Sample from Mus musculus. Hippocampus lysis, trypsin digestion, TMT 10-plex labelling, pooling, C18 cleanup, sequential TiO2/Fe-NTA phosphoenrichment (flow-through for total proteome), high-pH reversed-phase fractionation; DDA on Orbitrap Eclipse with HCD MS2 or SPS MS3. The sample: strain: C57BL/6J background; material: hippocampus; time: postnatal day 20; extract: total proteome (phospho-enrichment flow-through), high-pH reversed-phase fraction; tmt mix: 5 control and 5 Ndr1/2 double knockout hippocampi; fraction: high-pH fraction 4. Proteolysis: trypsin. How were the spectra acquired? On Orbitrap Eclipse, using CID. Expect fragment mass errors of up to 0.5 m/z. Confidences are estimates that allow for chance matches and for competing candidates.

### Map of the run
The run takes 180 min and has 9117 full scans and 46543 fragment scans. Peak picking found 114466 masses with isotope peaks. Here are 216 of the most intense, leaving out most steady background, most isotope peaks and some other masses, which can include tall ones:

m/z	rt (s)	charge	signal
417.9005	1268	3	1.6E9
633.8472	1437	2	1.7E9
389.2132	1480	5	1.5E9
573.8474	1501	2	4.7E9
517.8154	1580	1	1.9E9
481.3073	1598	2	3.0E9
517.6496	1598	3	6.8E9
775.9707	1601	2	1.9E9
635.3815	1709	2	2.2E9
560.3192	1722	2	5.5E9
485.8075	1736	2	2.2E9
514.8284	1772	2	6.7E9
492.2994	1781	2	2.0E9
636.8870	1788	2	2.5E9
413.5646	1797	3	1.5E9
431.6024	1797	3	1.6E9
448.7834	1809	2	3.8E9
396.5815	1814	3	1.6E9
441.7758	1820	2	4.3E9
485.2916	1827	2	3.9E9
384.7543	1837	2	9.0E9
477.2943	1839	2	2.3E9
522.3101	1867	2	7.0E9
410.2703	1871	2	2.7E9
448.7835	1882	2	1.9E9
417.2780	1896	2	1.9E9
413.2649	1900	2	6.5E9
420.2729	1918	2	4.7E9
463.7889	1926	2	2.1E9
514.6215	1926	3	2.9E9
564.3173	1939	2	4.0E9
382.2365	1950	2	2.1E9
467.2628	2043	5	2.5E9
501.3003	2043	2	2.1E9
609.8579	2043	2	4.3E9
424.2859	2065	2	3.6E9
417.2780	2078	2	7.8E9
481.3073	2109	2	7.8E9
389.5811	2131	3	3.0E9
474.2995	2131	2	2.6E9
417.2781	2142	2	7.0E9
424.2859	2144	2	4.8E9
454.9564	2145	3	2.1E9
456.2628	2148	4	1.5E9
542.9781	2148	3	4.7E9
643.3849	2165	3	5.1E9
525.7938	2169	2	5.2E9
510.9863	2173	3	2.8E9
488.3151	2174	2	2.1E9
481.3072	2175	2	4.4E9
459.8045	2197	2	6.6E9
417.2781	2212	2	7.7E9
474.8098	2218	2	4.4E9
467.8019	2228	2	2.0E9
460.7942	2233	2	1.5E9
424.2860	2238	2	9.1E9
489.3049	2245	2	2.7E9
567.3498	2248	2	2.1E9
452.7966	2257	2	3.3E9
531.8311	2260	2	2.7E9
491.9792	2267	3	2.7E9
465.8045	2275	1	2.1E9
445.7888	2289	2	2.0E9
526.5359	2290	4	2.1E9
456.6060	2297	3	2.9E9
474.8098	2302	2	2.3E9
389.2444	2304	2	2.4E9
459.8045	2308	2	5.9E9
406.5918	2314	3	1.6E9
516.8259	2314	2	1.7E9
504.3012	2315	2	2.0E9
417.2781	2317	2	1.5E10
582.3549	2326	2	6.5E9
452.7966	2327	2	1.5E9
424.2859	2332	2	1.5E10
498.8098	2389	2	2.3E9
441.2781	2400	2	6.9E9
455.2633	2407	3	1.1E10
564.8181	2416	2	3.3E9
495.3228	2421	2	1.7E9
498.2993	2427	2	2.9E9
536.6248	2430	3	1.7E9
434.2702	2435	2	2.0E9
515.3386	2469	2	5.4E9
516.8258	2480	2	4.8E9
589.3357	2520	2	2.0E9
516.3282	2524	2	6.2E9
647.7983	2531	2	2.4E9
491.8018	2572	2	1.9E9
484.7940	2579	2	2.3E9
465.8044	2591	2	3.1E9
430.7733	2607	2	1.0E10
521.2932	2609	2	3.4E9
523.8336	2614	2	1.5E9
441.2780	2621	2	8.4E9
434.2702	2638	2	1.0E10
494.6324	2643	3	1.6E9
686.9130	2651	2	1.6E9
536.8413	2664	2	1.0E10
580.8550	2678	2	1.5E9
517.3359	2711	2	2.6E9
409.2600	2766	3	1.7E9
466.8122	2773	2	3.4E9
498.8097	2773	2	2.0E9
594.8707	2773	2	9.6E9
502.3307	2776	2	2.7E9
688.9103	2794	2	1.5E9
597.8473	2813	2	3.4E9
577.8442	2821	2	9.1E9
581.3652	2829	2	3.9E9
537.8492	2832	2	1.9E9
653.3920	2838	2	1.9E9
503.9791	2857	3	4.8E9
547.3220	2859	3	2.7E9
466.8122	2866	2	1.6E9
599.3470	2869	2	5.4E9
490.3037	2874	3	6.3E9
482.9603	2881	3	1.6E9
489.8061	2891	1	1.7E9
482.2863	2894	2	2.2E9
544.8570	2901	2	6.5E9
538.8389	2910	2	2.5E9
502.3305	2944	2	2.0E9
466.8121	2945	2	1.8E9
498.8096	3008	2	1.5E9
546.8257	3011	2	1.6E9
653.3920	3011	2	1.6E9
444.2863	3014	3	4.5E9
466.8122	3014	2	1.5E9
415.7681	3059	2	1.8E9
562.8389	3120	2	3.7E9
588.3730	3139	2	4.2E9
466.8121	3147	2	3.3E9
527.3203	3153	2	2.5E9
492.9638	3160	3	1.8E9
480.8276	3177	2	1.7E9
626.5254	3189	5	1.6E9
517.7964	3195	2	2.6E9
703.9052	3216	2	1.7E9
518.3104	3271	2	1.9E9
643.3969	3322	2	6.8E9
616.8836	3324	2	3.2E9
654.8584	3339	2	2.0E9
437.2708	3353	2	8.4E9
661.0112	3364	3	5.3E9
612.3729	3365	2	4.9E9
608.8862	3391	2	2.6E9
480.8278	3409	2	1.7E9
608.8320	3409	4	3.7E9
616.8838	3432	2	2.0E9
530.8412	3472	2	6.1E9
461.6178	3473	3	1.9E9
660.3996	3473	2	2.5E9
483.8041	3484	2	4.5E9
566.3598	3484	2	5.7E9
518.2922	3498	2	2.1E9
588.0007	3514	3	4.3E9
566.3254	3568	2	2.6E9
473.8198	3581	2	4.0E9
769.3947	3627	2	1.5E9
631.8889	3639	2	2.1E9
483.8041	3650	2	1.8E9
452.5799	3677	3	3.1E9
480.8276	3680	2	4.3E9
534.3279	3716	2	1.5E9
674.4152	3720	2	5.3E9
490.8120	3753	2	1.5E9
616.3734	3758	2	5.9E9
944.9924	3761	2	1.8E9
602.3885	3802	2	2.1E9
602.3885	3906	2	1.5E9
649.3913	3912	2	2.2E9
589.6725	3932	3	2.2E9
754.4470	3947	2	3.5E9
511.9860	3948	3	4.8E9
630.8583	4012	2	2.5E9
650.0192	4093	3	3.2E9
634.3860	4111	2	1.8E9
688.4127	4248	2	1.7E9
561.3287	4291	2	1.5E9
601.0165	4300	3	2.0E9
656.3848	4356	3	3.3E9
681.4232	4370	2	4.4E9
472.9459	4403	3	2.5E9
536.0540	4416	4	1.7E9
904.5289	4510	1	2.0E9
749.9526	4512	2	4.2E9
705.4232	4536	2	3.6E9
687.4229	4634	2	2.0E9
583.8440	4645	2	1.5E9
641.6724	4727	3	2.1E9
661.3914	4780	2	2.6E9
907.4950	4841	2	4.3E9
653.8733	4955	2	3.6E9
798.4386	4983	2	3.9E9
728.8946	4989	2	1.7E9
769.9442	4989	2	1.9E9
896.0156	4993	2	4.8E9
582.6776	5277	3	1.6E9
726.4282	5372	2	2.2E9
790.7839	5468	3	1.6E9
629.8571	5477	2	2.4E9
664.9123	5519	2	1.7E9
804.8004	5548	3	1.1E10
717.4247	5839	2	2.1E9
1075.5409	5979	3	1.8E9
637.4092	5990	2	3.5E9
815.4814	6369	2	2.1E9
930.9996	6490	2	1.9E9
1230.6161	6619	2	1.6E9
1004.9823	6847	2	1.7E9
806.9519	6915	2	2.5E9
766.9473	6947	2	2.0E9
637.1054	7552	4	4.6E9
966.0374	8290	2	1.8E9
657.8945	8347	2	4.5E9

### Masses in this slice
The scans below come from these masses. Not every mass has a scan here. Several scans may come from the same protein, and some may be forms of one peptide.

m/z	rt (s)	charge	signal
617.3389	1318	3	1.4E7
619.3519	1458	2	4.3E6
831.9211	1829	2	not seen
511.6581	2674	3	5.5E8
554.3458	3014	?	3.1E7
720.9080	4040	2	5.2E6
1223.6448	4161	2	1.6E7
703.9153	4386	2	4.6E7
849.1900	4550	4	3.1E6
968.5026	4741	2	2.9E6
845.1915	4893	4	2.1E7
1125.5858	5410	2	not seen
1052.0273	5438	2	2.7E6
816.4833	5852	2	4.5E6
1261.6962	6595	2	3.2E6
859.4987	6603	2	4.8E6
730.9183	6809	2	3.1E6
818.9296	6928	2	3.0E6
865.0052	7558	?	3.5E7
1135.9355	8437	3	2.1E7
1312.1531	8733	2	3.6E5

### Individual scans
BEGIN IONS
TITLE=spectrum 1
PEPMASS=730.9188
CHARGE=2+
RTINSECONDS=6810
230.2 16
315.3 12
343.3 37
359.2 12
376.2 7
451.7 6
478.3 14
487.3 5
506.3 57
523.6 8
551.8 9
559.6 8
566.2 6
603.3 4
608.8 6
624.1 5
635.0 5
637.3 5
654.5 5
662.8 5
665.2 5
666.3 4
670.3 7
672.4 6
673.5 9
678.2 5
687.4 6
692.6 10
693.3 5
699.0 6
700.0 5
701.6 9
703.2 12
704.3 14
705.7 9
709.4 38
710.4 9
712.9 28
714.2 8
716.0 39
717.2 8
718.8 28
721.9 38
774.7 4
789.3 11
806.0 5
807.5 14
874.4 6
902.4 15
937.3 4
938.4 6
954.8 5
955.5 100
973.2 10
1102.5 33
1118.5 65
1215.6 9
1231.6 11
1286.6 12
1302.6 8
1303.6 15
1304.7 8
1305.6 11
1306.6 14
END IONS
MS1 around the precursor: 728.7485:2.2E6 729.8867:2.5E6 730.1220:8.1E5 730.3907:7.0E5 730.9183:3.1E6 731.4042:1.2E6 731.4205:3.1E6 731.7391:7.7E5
Ions assigned:
359.2,y3
672.4,y6
955.5,y9
1118.5,y10
343.3,b1
506.3,b2
603.3,b3
789.3,b5
902.4,b6
1102.5,b8
1215.6,b9
1286.6,b10
938.4,y9-NH3
714.2,b4-H2O
315.3,a1
478.3,a2
704.3,a4
874.4,a6
721.9,precursor-H2O 2+
Hits:
* (tmt)-LYPEGLAQ(deam)LAR: 98%

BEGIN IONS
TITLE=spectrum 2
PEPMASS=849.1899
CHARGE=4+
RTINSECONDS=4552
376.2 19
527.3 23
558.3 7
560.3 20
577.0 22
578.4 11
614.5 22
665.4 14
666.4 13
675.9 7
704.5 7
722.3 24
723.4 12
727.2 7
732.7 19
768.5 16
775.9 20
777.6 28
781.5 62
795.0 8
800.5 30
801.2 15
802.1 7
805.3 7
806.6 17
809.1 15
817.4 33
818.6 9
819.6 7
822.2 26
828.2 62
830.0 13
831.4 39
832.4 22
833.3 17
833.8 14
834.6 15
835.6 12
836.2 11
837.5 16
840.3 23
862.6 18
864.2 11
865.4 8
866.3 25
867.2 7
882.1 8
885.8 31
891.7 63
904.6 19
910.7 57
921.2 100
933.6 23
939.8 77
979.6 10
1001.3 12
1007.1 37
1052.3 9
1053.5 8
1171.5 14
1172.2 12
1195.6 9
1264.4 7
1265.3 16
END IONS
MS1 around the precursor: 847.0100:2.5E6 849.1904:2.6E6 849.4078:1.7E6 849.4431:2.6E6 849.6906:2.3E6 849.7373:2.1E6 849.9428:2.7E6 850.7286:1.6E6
Ions assigned:
376.2,y1
578.4,y2
665.4,y3
722.3,y4
866.3,y6
1052.3,y8
777.6,y13 2+
833.8,y14 2+
979.6,y25 3+
921.2,b14 2+
614.5,b14 3+
675.9,b16 3+
1171.5,b19 2+
781.5,b19 3+
862.6,b22 3+
891.7,b23 3+
910.7,b24 3+
939.8,b25 3+
1007.1,b26 3+
560.3,y2-H2O
704.5,y4-H2O
800.5,b12 2+ or b20 3+
723.4,y4 isotope
867.2,y6 isotope
Hits:
* (tmt)-VEAHPENNRPIIQIPSSTEGEGSGSW(ox)K(tmt): 90%

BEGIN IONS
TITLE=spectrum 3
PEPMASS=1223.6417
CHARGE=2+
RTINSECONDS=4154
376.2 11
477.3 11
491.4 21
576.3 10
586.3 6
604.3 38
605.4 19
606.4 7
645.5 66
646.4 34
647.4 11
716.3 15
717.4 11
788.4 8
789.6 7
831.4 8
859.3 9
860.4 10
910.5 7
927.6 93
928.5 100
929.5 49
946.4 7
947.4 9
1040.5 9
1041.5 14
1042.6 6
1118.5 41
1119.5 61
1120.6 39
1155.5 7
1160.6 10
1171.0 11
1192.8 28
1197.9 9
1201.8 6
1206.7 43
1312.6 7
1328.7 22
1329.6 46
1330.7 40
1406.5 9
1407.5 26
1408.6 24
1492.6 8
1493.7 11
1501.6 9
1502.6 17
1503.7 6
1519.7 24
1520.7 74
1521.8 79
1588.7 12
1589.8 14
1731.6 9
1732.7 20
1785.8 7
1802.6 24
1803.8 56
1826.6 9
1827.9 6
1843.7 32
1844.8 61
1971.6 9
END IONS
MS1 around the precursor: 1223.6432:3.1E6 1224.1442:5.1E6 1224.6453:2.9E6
Ions assigned:
477.3,y2
645.5,y4
716.3,y5
927.6,y7
1040.5,y8
1328.7,y11
491.4,b3
604.3,b4
788.4,b6
859.3,b7
946.4,b8
1118.5,b10
1406.5,b13
1519.7,b14
910.5,y7-NH3
586.3,b4-H2O
928.5,b8-H2O
1501.6,b14-H2O
1502.6,b14-NH3
576.3,a4
831.4,a7
376.2,y1 or a2
605.4,b4 isotope
646.4,y4 isotope
929.5,b8-H2O isotope
1503.7,b14-NH3 isotope
Hits:
* (tmt)-SSSLPSASGDSSNLPNAPATK(tmt): 99%

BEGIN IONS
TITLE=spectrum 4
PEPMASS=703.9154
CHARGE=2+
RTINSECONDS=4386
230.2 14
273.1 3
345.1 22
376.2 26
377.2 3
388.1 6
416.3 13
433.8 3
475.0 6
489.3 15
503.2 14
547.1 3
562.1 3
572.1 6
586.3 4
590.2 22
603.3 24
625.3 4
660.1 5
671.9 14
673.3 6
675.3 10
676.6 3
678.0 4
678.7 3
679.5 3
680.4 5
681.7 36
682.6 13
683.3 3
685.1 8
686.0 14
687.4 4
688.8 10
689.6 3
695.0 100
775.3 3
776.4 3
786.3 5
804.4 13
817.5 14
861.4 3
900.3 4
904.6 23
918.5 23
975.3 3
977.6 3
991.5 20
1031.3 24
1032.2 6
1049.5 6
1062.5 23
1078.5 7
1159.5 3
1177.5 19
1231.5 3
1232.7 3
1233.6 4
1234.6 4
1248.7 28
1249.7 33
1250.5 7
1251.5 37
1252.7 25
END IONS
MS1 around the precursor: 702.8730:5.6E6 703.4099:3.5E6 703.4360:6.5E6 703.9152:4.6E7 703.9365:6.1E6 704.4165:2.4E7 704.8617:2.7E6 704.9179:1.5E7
Ions assigned:
376.2,y1
489.3,y2
603.3,y3
817.5,y5
904.6,y6
991.5,y7
1062.5,y8
345.1,b1
416.3,b2
503.2,b3
590.2,b4
804.4,b6
918.5,b7
586.3,y3-NH3
687.4,y4-NH3
786.3,b6-H2O
388.1,a2
675.3,a5
776.4,a6
695.0,precursor-H2O 2+
377.2,y1 isotope
Hits:
* (tmt)-DASSLTNLK(tmt): 99%

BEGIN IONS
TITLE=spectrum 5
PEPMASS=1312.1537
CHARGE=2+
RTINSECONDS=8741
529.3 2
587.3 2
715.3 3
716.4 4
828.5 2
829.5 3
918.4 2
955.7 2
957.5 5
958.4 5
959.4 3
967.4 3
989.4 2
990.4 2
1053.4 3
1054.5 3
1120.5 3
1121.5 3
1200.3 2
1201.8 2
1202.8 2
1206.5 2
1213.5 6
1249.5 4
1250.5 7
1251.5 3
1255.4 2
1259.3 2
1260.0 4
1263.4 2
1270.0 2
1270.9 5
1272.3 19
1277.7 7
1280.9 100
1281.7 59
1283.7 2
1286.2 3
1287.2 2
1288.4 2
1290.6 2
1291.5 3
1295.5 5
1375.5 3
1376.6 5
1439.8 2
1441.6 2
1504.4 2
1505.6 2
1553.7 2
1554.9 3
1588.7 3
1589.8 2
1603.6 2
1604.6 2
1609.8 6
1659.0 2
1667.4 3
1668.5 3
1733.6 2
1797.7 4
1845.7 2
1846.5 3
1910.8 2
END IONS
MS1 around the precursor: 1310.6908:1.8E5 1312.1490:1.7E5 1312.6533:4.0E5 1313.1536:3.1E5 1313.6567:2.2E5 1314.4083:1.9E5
Ions assigned:
1053.4,y7
529.3,b3
715.3,b4
828.5,b5
957.5,b6
1120.5,b7
1249.5,b8
1054.5,y7 isotope
1121.5,b7 isotope
Hits:
* (tmt)-IVSWLEYESSFSGEEM(ox)QK(tmt): 90%

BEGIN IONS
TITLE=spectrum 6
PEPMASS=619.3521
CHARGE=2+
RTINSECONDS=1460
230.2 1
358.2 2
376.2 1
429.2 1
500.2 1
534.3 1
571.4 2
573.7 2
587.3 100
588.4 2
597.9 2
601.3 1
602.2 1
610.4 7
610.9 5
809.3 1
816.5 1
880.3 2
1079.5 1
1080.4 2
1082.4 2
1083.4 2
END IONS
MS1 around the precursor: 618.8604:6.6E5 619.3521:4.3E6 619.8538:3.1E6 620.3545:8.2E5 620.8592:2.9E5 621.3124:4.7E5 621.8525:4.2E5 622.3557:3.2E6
Ions assigned:
376.2,y1
534.3,y3
500.2,b3
610.4,precursor-H2O 2+
Hits:
* (tmt)-QAAGM(ox)SAK(tmt): 90%

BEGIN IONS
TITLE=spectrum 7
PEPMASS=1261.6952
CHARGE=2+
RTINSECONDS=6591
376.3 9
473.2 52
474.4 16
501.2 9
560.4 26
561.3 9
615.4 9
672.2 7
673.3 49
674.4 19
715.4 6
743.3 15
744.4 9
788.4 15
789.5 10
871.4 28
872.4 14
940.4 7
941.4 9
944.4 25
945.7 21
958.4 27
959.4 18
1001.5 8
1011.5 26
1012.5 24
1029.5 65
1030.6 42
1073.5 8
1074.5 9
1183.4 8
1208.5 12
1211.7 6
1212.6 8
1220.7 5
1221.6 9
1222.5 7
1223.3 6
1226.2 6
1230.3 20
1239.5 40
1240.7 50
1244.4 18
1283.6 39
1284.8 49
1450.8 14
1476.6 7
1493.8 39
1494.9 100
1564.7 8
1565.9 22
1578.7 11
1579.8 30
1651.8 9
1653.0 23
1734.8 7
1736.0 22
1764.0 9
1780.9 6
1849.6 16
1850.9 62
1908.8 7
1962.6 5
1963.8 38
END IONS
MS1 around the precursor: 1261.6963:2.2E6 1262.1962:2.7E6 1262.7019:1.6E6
Ions assigned:
376.3,y1
473.2,y2
560.4,y3
673.3,y4
788.4,y5
944.4,y7
1073.5,y8
1283.6,y10
1493.8,y12
1564.7,y13
1651.8,y14
1850.9,y16
501.2,b3
615.4,b4
672.2,b5
743.3,b6
871.4,b7
958.4,b8
1029.5,b9
1239.5,b11
1578.7,b14
1734.8,b16
1476.6,y12-NH3
940.4,b8-H2O
941.4,b8-NH3
1221.6,b11-H2O
715.4,a6
1001.5,a9
1211.7,a11
1011.5,b9-H2O or y18 2+
474.4,y2 isotope
561.3,y3 isotope
674.4,y4 isotope
744.4,b6 isotope
872.4,b7 isotope
959.4,b8 isotope
1030.6,b9 isotope
Hits:
* (tmt)-AAENGAQSAPLPLEGVDISPK(tmt): 99%

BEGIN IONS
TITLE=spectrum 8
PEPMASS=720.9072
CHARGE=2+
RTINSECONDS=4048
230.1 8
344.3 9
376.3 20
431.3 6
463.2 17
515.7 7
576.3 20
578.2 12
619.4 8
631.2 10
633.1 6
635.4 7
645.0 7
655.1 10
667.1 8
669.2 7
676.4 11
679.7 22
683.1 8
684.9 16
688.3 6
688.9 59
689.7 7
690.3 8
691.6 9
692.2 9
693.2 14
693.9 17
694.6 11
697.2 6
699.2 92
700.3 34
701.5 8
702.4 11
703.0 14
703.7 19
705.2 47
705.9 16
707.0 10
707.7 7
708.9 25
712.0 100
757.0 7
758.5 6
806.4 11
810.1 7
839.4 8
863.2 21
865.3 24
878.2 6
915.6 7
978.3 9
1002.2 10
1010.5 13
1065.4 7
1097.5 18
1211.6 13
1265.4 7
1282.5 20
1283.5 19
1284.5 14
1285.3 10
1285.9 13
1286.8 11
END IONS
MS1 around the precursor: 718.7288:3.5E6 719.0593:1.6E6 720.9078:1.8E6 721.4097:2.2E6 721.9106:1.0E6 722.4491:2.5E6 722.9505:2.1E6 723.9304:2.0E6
Ions assigned:
376.3,y1
463.2,y2
576.3,y3
705.2,y4
806.4,y5
863.2,y6
1010.5,y7
1097.5,y8
431.3,b2
578.2,b3
635.4,b4
865.3,b6
978.3,b7
1065.4,b8
688.3,y4-NH3
344.3,b1 or y4-H2O 2+
712.0,precursor-H2O 2+
Hits:
* (tmt)-NSFGTELSK(tmt): 99%

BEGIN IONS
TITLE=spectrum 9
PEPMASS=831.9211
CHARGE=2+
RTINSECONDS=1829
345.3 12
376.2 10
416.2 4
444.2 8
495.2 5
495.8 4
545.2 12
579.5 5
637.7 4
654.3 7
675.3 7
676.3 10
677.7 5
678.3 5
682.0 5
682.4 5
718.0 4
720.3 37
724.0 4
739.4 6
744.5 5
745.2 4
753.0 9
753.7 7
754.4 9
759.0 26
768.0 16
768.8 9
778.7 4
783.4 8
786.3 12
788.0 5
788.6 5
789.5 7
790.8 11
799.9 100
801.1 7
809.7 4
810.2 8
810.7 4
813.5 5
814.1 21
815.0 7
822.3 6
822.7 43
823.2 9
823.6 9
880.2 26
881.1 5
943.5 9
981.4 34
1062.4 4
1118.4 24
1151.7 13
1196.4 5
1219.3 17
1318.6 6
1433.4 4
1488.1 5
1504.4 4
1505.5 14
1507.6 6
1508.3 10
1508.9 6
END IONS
Ions assigned:
376.2,y1
720.3,y4
880.2,y5
981.4,y6
1118.4,y7
1219.3,y8
1318.6,y9
345.3,b1
444.2,b2
545.2,b3
682.4,b4
783.4,b5
943.5,b6
416.2,a2
654.3,a4
822.7,precursor-H2O 2+
881.1,y5 isotope
Hits:
* (tmt)-DVTHTC(cam)PSC(cam)K(tmt): 99%

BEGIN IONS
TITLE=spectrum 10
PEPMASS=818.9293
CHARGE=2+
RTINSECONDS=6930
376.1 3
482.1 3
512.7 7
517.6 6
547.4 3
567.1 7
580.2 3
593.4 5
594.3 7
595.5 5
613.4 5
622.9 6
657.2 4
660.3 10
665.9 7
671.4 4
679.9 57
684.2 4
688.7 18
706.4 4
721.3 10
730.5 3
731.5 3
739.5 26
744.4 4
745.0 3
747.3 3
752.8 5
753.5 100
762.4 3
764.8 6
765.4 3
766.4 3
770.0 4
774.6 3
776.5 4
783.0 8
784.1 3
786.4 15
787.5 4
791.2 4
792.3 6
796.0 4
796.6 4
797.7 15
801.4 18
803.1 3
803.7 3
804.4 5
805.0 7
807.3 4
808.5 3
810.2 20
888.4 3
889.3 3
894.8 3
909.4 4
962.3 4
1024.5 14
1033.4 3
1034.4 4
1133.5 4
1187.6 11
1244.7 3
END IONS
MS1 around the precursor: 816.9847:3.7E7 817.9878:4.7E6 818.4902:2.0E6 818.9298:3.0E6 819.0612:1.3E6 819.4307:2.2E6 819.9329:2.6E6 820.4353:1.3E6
Ions assigned:
593.4,b3
721.3,b4
808.5,b5
909.4,b6
1024.5,b7
1187.6,b8
1244.7,b9
679.9,b10 2+
753.5,b11 2+
376.1,y3-NH3
810.2,precursor-H2O 2+
Hits:
* (tmt)-LHLQSTDYGNFL: 99%

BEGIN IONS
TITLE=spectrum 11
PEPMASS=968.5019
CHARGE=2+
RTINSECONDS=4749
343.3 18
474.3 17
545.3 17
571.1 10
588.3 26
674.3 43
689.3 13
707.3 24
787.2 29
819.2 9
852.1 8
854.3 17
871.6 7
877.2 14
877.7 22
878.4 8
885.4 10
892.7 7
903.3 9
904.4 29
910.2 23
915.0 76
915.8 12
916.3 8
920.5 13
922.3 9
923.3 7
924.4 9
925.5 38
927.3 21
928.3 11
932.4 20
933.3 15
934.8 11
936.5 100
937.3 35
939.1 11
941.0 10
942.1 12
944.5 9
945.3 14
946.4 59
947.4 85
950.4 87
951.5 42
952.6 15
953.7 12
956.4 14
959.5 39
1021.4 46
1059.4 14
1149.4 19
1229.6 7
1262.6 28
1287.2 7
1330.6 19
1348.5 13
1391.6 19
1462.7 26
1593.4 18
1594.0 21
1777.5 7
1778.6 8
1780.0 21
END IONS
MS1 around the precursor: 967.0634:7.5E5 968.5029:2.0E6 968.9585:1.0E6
Ions assigned:
588.3,y5
689.3,y6
877.2,y8
1021.4,y10
1149.4,y11
1262.6,y12
1391.6,y13
1462.7,y14
343.3,b1
474.3,b2
545.3,b3
674.3,b4
1059.4,b8
1348.5,b11
947.4,y9-NH3
1229.6,b10-H2O
1330.6,b11-H2O
944.5,a7
959.5,precursor-H2O 2+
Hits:
* (tmt)-IMAELQGSSTTPQTSR: 99%

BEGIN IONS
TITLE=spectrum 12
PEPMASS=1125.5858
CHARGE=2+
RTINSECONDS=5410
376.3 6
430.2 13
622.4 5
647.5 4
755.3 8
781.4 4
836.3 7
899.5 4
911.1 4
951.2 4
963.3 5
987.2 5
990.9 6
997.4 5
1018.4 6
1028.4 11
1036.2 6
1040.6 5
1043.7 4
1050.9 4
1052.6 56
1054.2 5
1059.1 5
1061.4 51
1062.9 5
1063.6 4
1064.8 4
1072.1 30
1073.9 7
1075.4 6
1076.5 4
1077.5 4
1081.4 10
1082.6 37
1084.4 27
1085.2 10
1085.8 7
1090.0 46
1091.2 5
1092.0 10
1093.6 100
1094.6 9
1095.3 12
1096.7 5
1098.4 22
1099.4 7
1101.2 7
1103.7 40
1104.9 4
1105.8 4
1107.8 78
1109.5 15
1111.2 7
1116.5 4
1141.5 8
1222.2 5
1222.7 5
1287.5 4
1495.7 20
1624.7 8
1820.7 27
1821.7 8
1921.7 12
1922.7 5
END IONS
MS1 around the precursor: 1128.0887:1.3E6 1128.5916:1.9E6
Ions assigned:
622.4,y6
836.3,y8
1052.6,y10
1109.5,y11
1222.7,y12
1495.7,y15
1624.7,y16
1820.7,y18
911.1,y18 2+
1921.7,y19
430.2,b2
755.3,b5
899.5,b7
1028.4,b8
1141.5,b9
1116.5,precursor-H2O 2+
1821.7,y18 isotope
1922.7,y19 isotope
Hits:
* (tmt)-VTPVEGSEIGSETLSVSSSR: 99%

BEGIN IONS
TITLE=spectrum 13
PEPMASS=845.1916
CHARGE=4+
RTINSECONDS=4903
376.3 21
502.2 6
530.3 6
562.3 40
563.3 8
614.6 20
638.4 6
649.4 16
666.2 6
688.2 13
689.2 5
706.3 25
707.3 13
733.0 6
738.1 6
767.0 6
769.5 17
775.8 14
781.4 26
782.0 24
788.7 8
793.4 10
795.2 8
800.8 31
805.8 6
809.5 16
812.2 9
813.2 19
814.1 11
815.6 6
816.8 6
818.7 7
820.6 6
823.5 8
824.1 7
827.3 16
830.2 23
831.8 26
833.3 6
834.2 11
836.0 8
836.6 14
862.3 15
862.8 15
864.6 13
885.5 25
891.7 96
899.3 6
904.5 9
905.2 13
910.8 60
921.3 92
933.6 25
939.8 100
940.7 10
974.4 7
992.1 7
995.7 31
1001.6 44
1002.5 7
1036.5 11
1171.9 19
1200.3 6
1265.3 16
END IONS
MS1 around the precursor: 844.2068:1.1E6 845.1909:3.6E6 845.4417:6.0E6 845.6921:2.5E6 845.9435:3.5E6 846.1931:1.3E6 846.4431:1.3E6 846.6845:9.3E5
Compared with scan 2, this peptide measures about 15.99 Da lighter. Recurring here: that scan's b14 2+, b14 3+, b19 2+, b22 3+, b23 3+, b24 3+, b25 3+ and y1. Moved by the same mass, divided by the ion's charge: scan 2's b26 3+ to 1001.6, y2 to 562.3, y3 to 649.4, y4 to 706.3, y8 to 1036.5.
Ions assigned:
376.3,y1
562.3,y2
649.4,y3
706.3,y4
793.4,y5
1036.5,y8
769.5,y13 2+
974.4,y25 3+
666.2,b4
864.6,b13 2+
921.3,b14 2+
614.6,b14 3+
1171.9,b19 2+
1200.3,b20 2+
862.8,b22 3+
891.7,b23 3+
910.8,b24 3+
939.8,b25 3+
1001.6,b26 3+
833.3,y6-NH3
638.4,a4
800.8,b12 2+ or b20 3+
563.3,y2 isotope
707.3,y4 isotope
Hits:
* (tmt)-VEAHPENNRPIIQIPSSTEGEGSGSWK(tmt): 99%

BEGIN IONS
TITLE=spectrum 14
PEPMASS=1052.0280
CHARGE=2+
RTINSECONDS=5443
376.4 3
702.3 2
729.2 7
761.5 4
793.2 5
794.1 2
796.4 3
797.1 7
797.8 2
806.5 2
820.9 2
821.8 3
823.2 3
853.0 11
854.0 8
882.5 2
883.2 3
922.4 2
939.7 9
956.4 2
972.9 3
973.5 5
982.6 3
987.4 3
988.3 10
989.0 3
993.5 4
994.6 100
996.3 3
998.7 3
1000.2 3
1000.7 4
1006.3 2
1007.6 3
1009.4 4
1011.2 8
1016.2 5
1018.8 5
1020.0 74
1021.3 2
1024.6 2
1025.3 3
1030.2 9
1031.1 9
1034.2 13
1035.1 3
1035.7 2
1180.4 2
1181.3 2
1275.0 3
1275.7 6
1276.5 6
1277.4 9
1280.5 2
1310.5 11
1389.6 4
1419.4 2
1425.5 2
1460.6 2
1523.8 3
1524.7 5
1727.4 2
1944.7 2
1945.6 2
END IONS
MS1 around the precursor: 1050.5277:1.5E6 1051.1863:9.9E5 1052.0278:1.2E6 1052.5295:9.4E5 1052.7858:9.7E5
Ions assigned:
376.4,y1
823.2,y5
922.4,y6
993.5,y7
1310.5,y10
793.2,b5
1181.3,b9
1280.5,b10
794.1,b5 isotope
Hits:
* (tmt)-AM(ox)TEDGFLAVC(cam)SEAK(tmt): 90%

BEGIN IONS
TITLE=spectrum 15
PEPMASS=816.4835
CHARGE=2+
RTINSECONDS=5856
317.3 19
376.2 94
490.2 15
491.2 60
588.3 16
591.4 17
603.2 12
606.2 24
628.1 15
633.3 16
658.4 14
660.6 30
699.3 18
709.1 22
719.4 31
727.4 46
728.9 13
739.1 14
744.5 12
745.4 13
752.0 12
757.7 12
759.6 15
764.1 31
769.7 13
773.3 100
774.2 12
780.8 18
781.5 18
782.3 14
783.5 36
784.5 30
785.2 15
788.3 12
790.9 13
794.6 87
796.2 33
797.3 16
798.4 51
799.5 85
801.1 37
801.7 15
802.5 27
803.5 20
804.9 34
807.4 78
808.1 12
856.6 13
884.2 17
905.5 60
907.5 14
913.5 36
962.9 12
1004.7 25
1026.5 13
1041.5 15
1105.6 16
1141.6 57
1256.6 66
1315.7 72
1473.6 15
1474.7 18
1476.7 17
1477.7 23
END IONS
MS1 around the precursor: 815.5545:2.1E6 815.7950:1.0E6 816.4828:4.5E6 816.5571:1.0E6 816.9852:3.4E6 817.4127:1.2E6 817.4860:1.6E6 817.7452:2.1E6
Ions assigned:
376.2,y1
491.2,y2
606.2,y3
719.4,y4
905.5,y6
1105.6,y8
1315.7,y10
658.4,y10 2+
727.4,b5
913.5,b7
1026.5,b8
1141.6,b9
1256.6,b10
588.3,y3-H2O
807.4,precursor-H2O 2+
Hits:
* (tmt)-SPLTVSVIDDK(tmt): 99%

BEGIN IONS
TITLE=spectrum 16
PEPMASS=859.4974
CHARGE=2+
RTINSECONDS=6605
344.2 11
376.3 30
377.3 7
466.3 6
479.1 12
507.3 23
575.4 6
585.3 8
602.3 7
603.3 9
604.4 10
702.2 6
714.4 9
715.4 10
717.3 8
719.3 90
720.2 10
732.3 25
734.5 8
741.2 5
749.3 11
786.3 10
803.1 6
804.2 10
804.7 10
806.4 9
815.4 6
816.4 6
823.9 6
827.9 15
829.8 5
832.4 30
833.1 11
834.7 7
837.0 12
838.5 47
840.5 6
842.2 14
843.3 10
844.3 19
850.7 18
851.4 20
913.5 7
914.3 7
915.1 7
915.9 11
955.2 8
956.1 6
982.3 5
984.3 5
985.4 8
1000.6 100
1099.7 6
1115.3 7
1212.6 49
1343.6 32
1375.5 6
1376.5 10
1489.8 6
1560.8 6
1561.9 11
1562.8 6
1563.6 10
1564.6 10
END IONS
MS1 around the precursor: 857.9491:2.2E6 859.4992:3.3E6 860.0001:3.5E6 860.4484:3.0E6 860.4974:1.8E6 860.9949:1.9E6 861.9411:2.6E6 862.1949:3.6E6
Ions assigned:
376.3,y1
507.3,y2
734.5,y4
585.3,b3
714.4,b4
913.5,b6
602.3,y3-H2O
603.3,y3-NH3
717.3,y4-NH3
850.7,precursor-H2O 2+
377.3,y1 isotope
Hits:
* (tmt)-LLEEAQANIMK(tmt): 90%

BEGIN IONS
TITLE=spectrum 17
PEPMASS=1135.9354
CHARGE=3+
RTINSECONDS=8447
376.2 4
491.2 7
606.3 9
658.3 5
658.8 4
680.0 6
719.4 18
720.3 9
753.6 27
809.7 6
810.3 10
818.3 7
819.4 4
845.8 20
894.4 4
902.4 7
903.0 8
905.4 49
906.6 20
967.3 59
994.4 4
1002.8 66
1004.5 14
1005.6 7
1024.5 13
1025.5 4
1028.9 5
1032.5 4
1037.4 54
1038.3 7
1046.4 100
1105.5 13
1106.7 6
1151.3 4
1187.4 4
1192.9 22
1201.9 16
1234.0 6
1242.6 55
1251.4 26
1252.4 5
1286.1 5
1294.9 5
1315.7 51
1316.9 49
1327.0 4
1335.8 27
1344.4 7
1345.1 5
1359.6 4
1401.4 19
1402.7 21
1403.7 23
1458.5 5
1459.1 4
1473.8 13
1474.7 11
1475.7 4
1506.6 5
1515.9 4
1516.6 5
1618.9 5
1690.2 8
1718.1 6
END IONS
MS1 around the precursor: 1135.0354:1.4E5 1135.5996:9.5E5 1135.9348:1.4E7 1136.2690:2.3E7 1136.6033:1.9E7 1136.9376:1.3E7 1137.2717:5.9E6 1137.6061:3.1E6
Compared with scan 10, the neutral mass is about 1768.94 Da heavier. Shared peaks include scan 10's b8, b10 2+ and b11 2+.
Ions assigned:
376.2,y1
491.2,y2
606.3,y3
719.4,y4
818.3,y5
905.4,y6
1004.5,y7
1105.5,y8
1315.7,y10
658.3,y10 2+
1402.7,y11
1473.8,y12
1187.4,b8
680.0,b10 2+
753.6,b11 2+
1618.9,b12
810.3,b12 2+
845.8,b13 2+
902.4,b14 2+
967.3,b15 2+
1002.8,b16 2+
1046.4,b17 2+
1151.3,b19 2+
1201.9,b20 2+
1251.4,b21 2+
1458.5,b25 2+
1515.9,b26 2+
1024.5,b7 or y17 2+
1037.4,b17-H2O 2+ or b17-NH3 2+
1192.9,b20-H2O 2+ or b20-NH3 2+
1242.6,b21-H2O 2+ or b21-NH3 2+
720.3,y4 isotope
819.4,y5 isotope
906.6,y6 isotope
1005.6,y7 isotope
1474.7,y12 isotope
Hits:
* (tmt)-LHLQSTDYGNFLANEASPLTVSVIDDK(tmt): 99%

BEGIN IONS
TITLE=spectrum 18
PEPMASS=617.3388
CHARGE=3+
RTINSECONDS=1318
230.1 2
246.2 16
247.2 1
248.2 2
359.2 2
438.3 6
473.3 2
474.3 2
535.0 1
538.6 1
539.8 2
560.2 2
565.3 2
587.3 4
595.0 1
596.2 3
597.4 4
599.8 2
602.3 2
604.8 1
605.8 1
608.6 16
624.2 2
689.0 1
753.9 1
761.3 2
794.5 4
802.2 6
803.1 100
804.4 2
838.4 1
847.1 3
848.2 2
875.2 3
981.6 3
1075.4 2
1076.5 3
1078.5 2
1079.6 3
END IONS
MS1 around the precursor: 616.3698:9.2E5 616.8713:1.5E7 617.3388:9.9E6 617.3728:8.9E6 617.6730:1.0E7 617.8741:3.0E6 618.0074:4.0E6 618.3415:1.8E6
Ions assigned: none
Hits: unassigned

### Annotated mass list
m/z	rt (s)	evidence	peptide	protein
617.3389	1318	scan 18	unknown	-
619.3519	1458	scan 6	(tmt)-QAAGM(ox)SAK(tmt)	Plppr4
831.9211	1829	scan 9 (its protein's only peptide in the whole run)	(tmt)-DVTHTC(cam)PSC(cam)K(tmt)	Cdip1 (rests on one peptide)
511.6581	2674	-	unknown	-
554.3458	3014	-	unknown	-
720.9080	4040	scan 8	(tmt)-NSFGTELSK(tmt)	Atp6v0d1 (or a close relative)
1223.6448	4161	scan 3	(tmt)-SSSLPSASGDSSNLPNAPATK(tmt)	Skt
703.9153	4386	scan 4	(tmt)-DASSLTNLK(tmt)	Plppr4
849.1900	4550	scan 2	(tmt)-VEAHPENNRPIIQIPSSTEGEGSGSW(ox)K(tmt)	Plppr4
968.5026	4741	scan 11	(tmt)-IMAELQGSSTTPQTSR	a variant or close relative of Skt
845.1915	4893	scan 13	(tmt)-VEAHPENNRPIIQIPSSTEGEGSGSWK(tmt)	Plppr4
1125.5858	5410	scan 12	(tmt)-VTPVEGSEIGSETLSVSSSR	Plppr4
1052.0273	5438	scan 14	(tmt)-AM(ox)TEDGFLAVC(cam)SEAK(tmt)	Asns
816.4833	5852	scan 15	(tmt)-SPLTVSVIDDK(tmt)	Atp6v0d1
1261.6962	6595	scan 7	(tmt)-AAENGAQSAPLPLEGVDISPK(tmt)	Fkbp4
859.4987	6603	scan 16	(tmt)-LLEEAQANIMK(tmt)	Skt
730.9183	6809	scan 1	(tmt)-LYPEGLAQ(deam)LAR	Atp6v0d1
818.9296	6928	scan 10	(tmt)-LHLQSTDYGNFL	Atp6v0d1
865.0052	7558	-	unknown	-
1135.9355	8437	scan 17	(tmt)-LHLQSTDYGNFLANEASPLTVSVIDDK(tmt)	Atp6v0d1
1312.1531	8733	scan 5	(tmt)-IVSWLEYESSFSGEEM(ox)QK(tmt)	Fkbp4

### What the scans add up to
- Scans 1, 8, 10, 15 and 17: 5 peptides of V-type proton ATPase subunit d 1 (Atp6v0d1, P51863). These scans cover residues 47-73, 226-234 and 247-257 of its 351 residues. 1 of the peptides could also come from a close relative.
- Scans 2, 4, 6, 12 and 13: 4 peptides of Phospholipid phosphatase-related protein type 4 (Plppr4, Q7TME0). These scans cover residues 46-53, 383-391, 625-651 and 708-727 of its 766 residues.
- Scans 3, 11 and 16: 3 peptides of Sickle tail protein (Skt, A2AQ25) or of its close relatives.
- Scans 5 and 7: 2 peptides of Peptidyl-prolyl cis-trans isomerase FKBP4 (Fkbp4, P30416). These scans cover residues 8-28 and 296-313 of its 458 residues.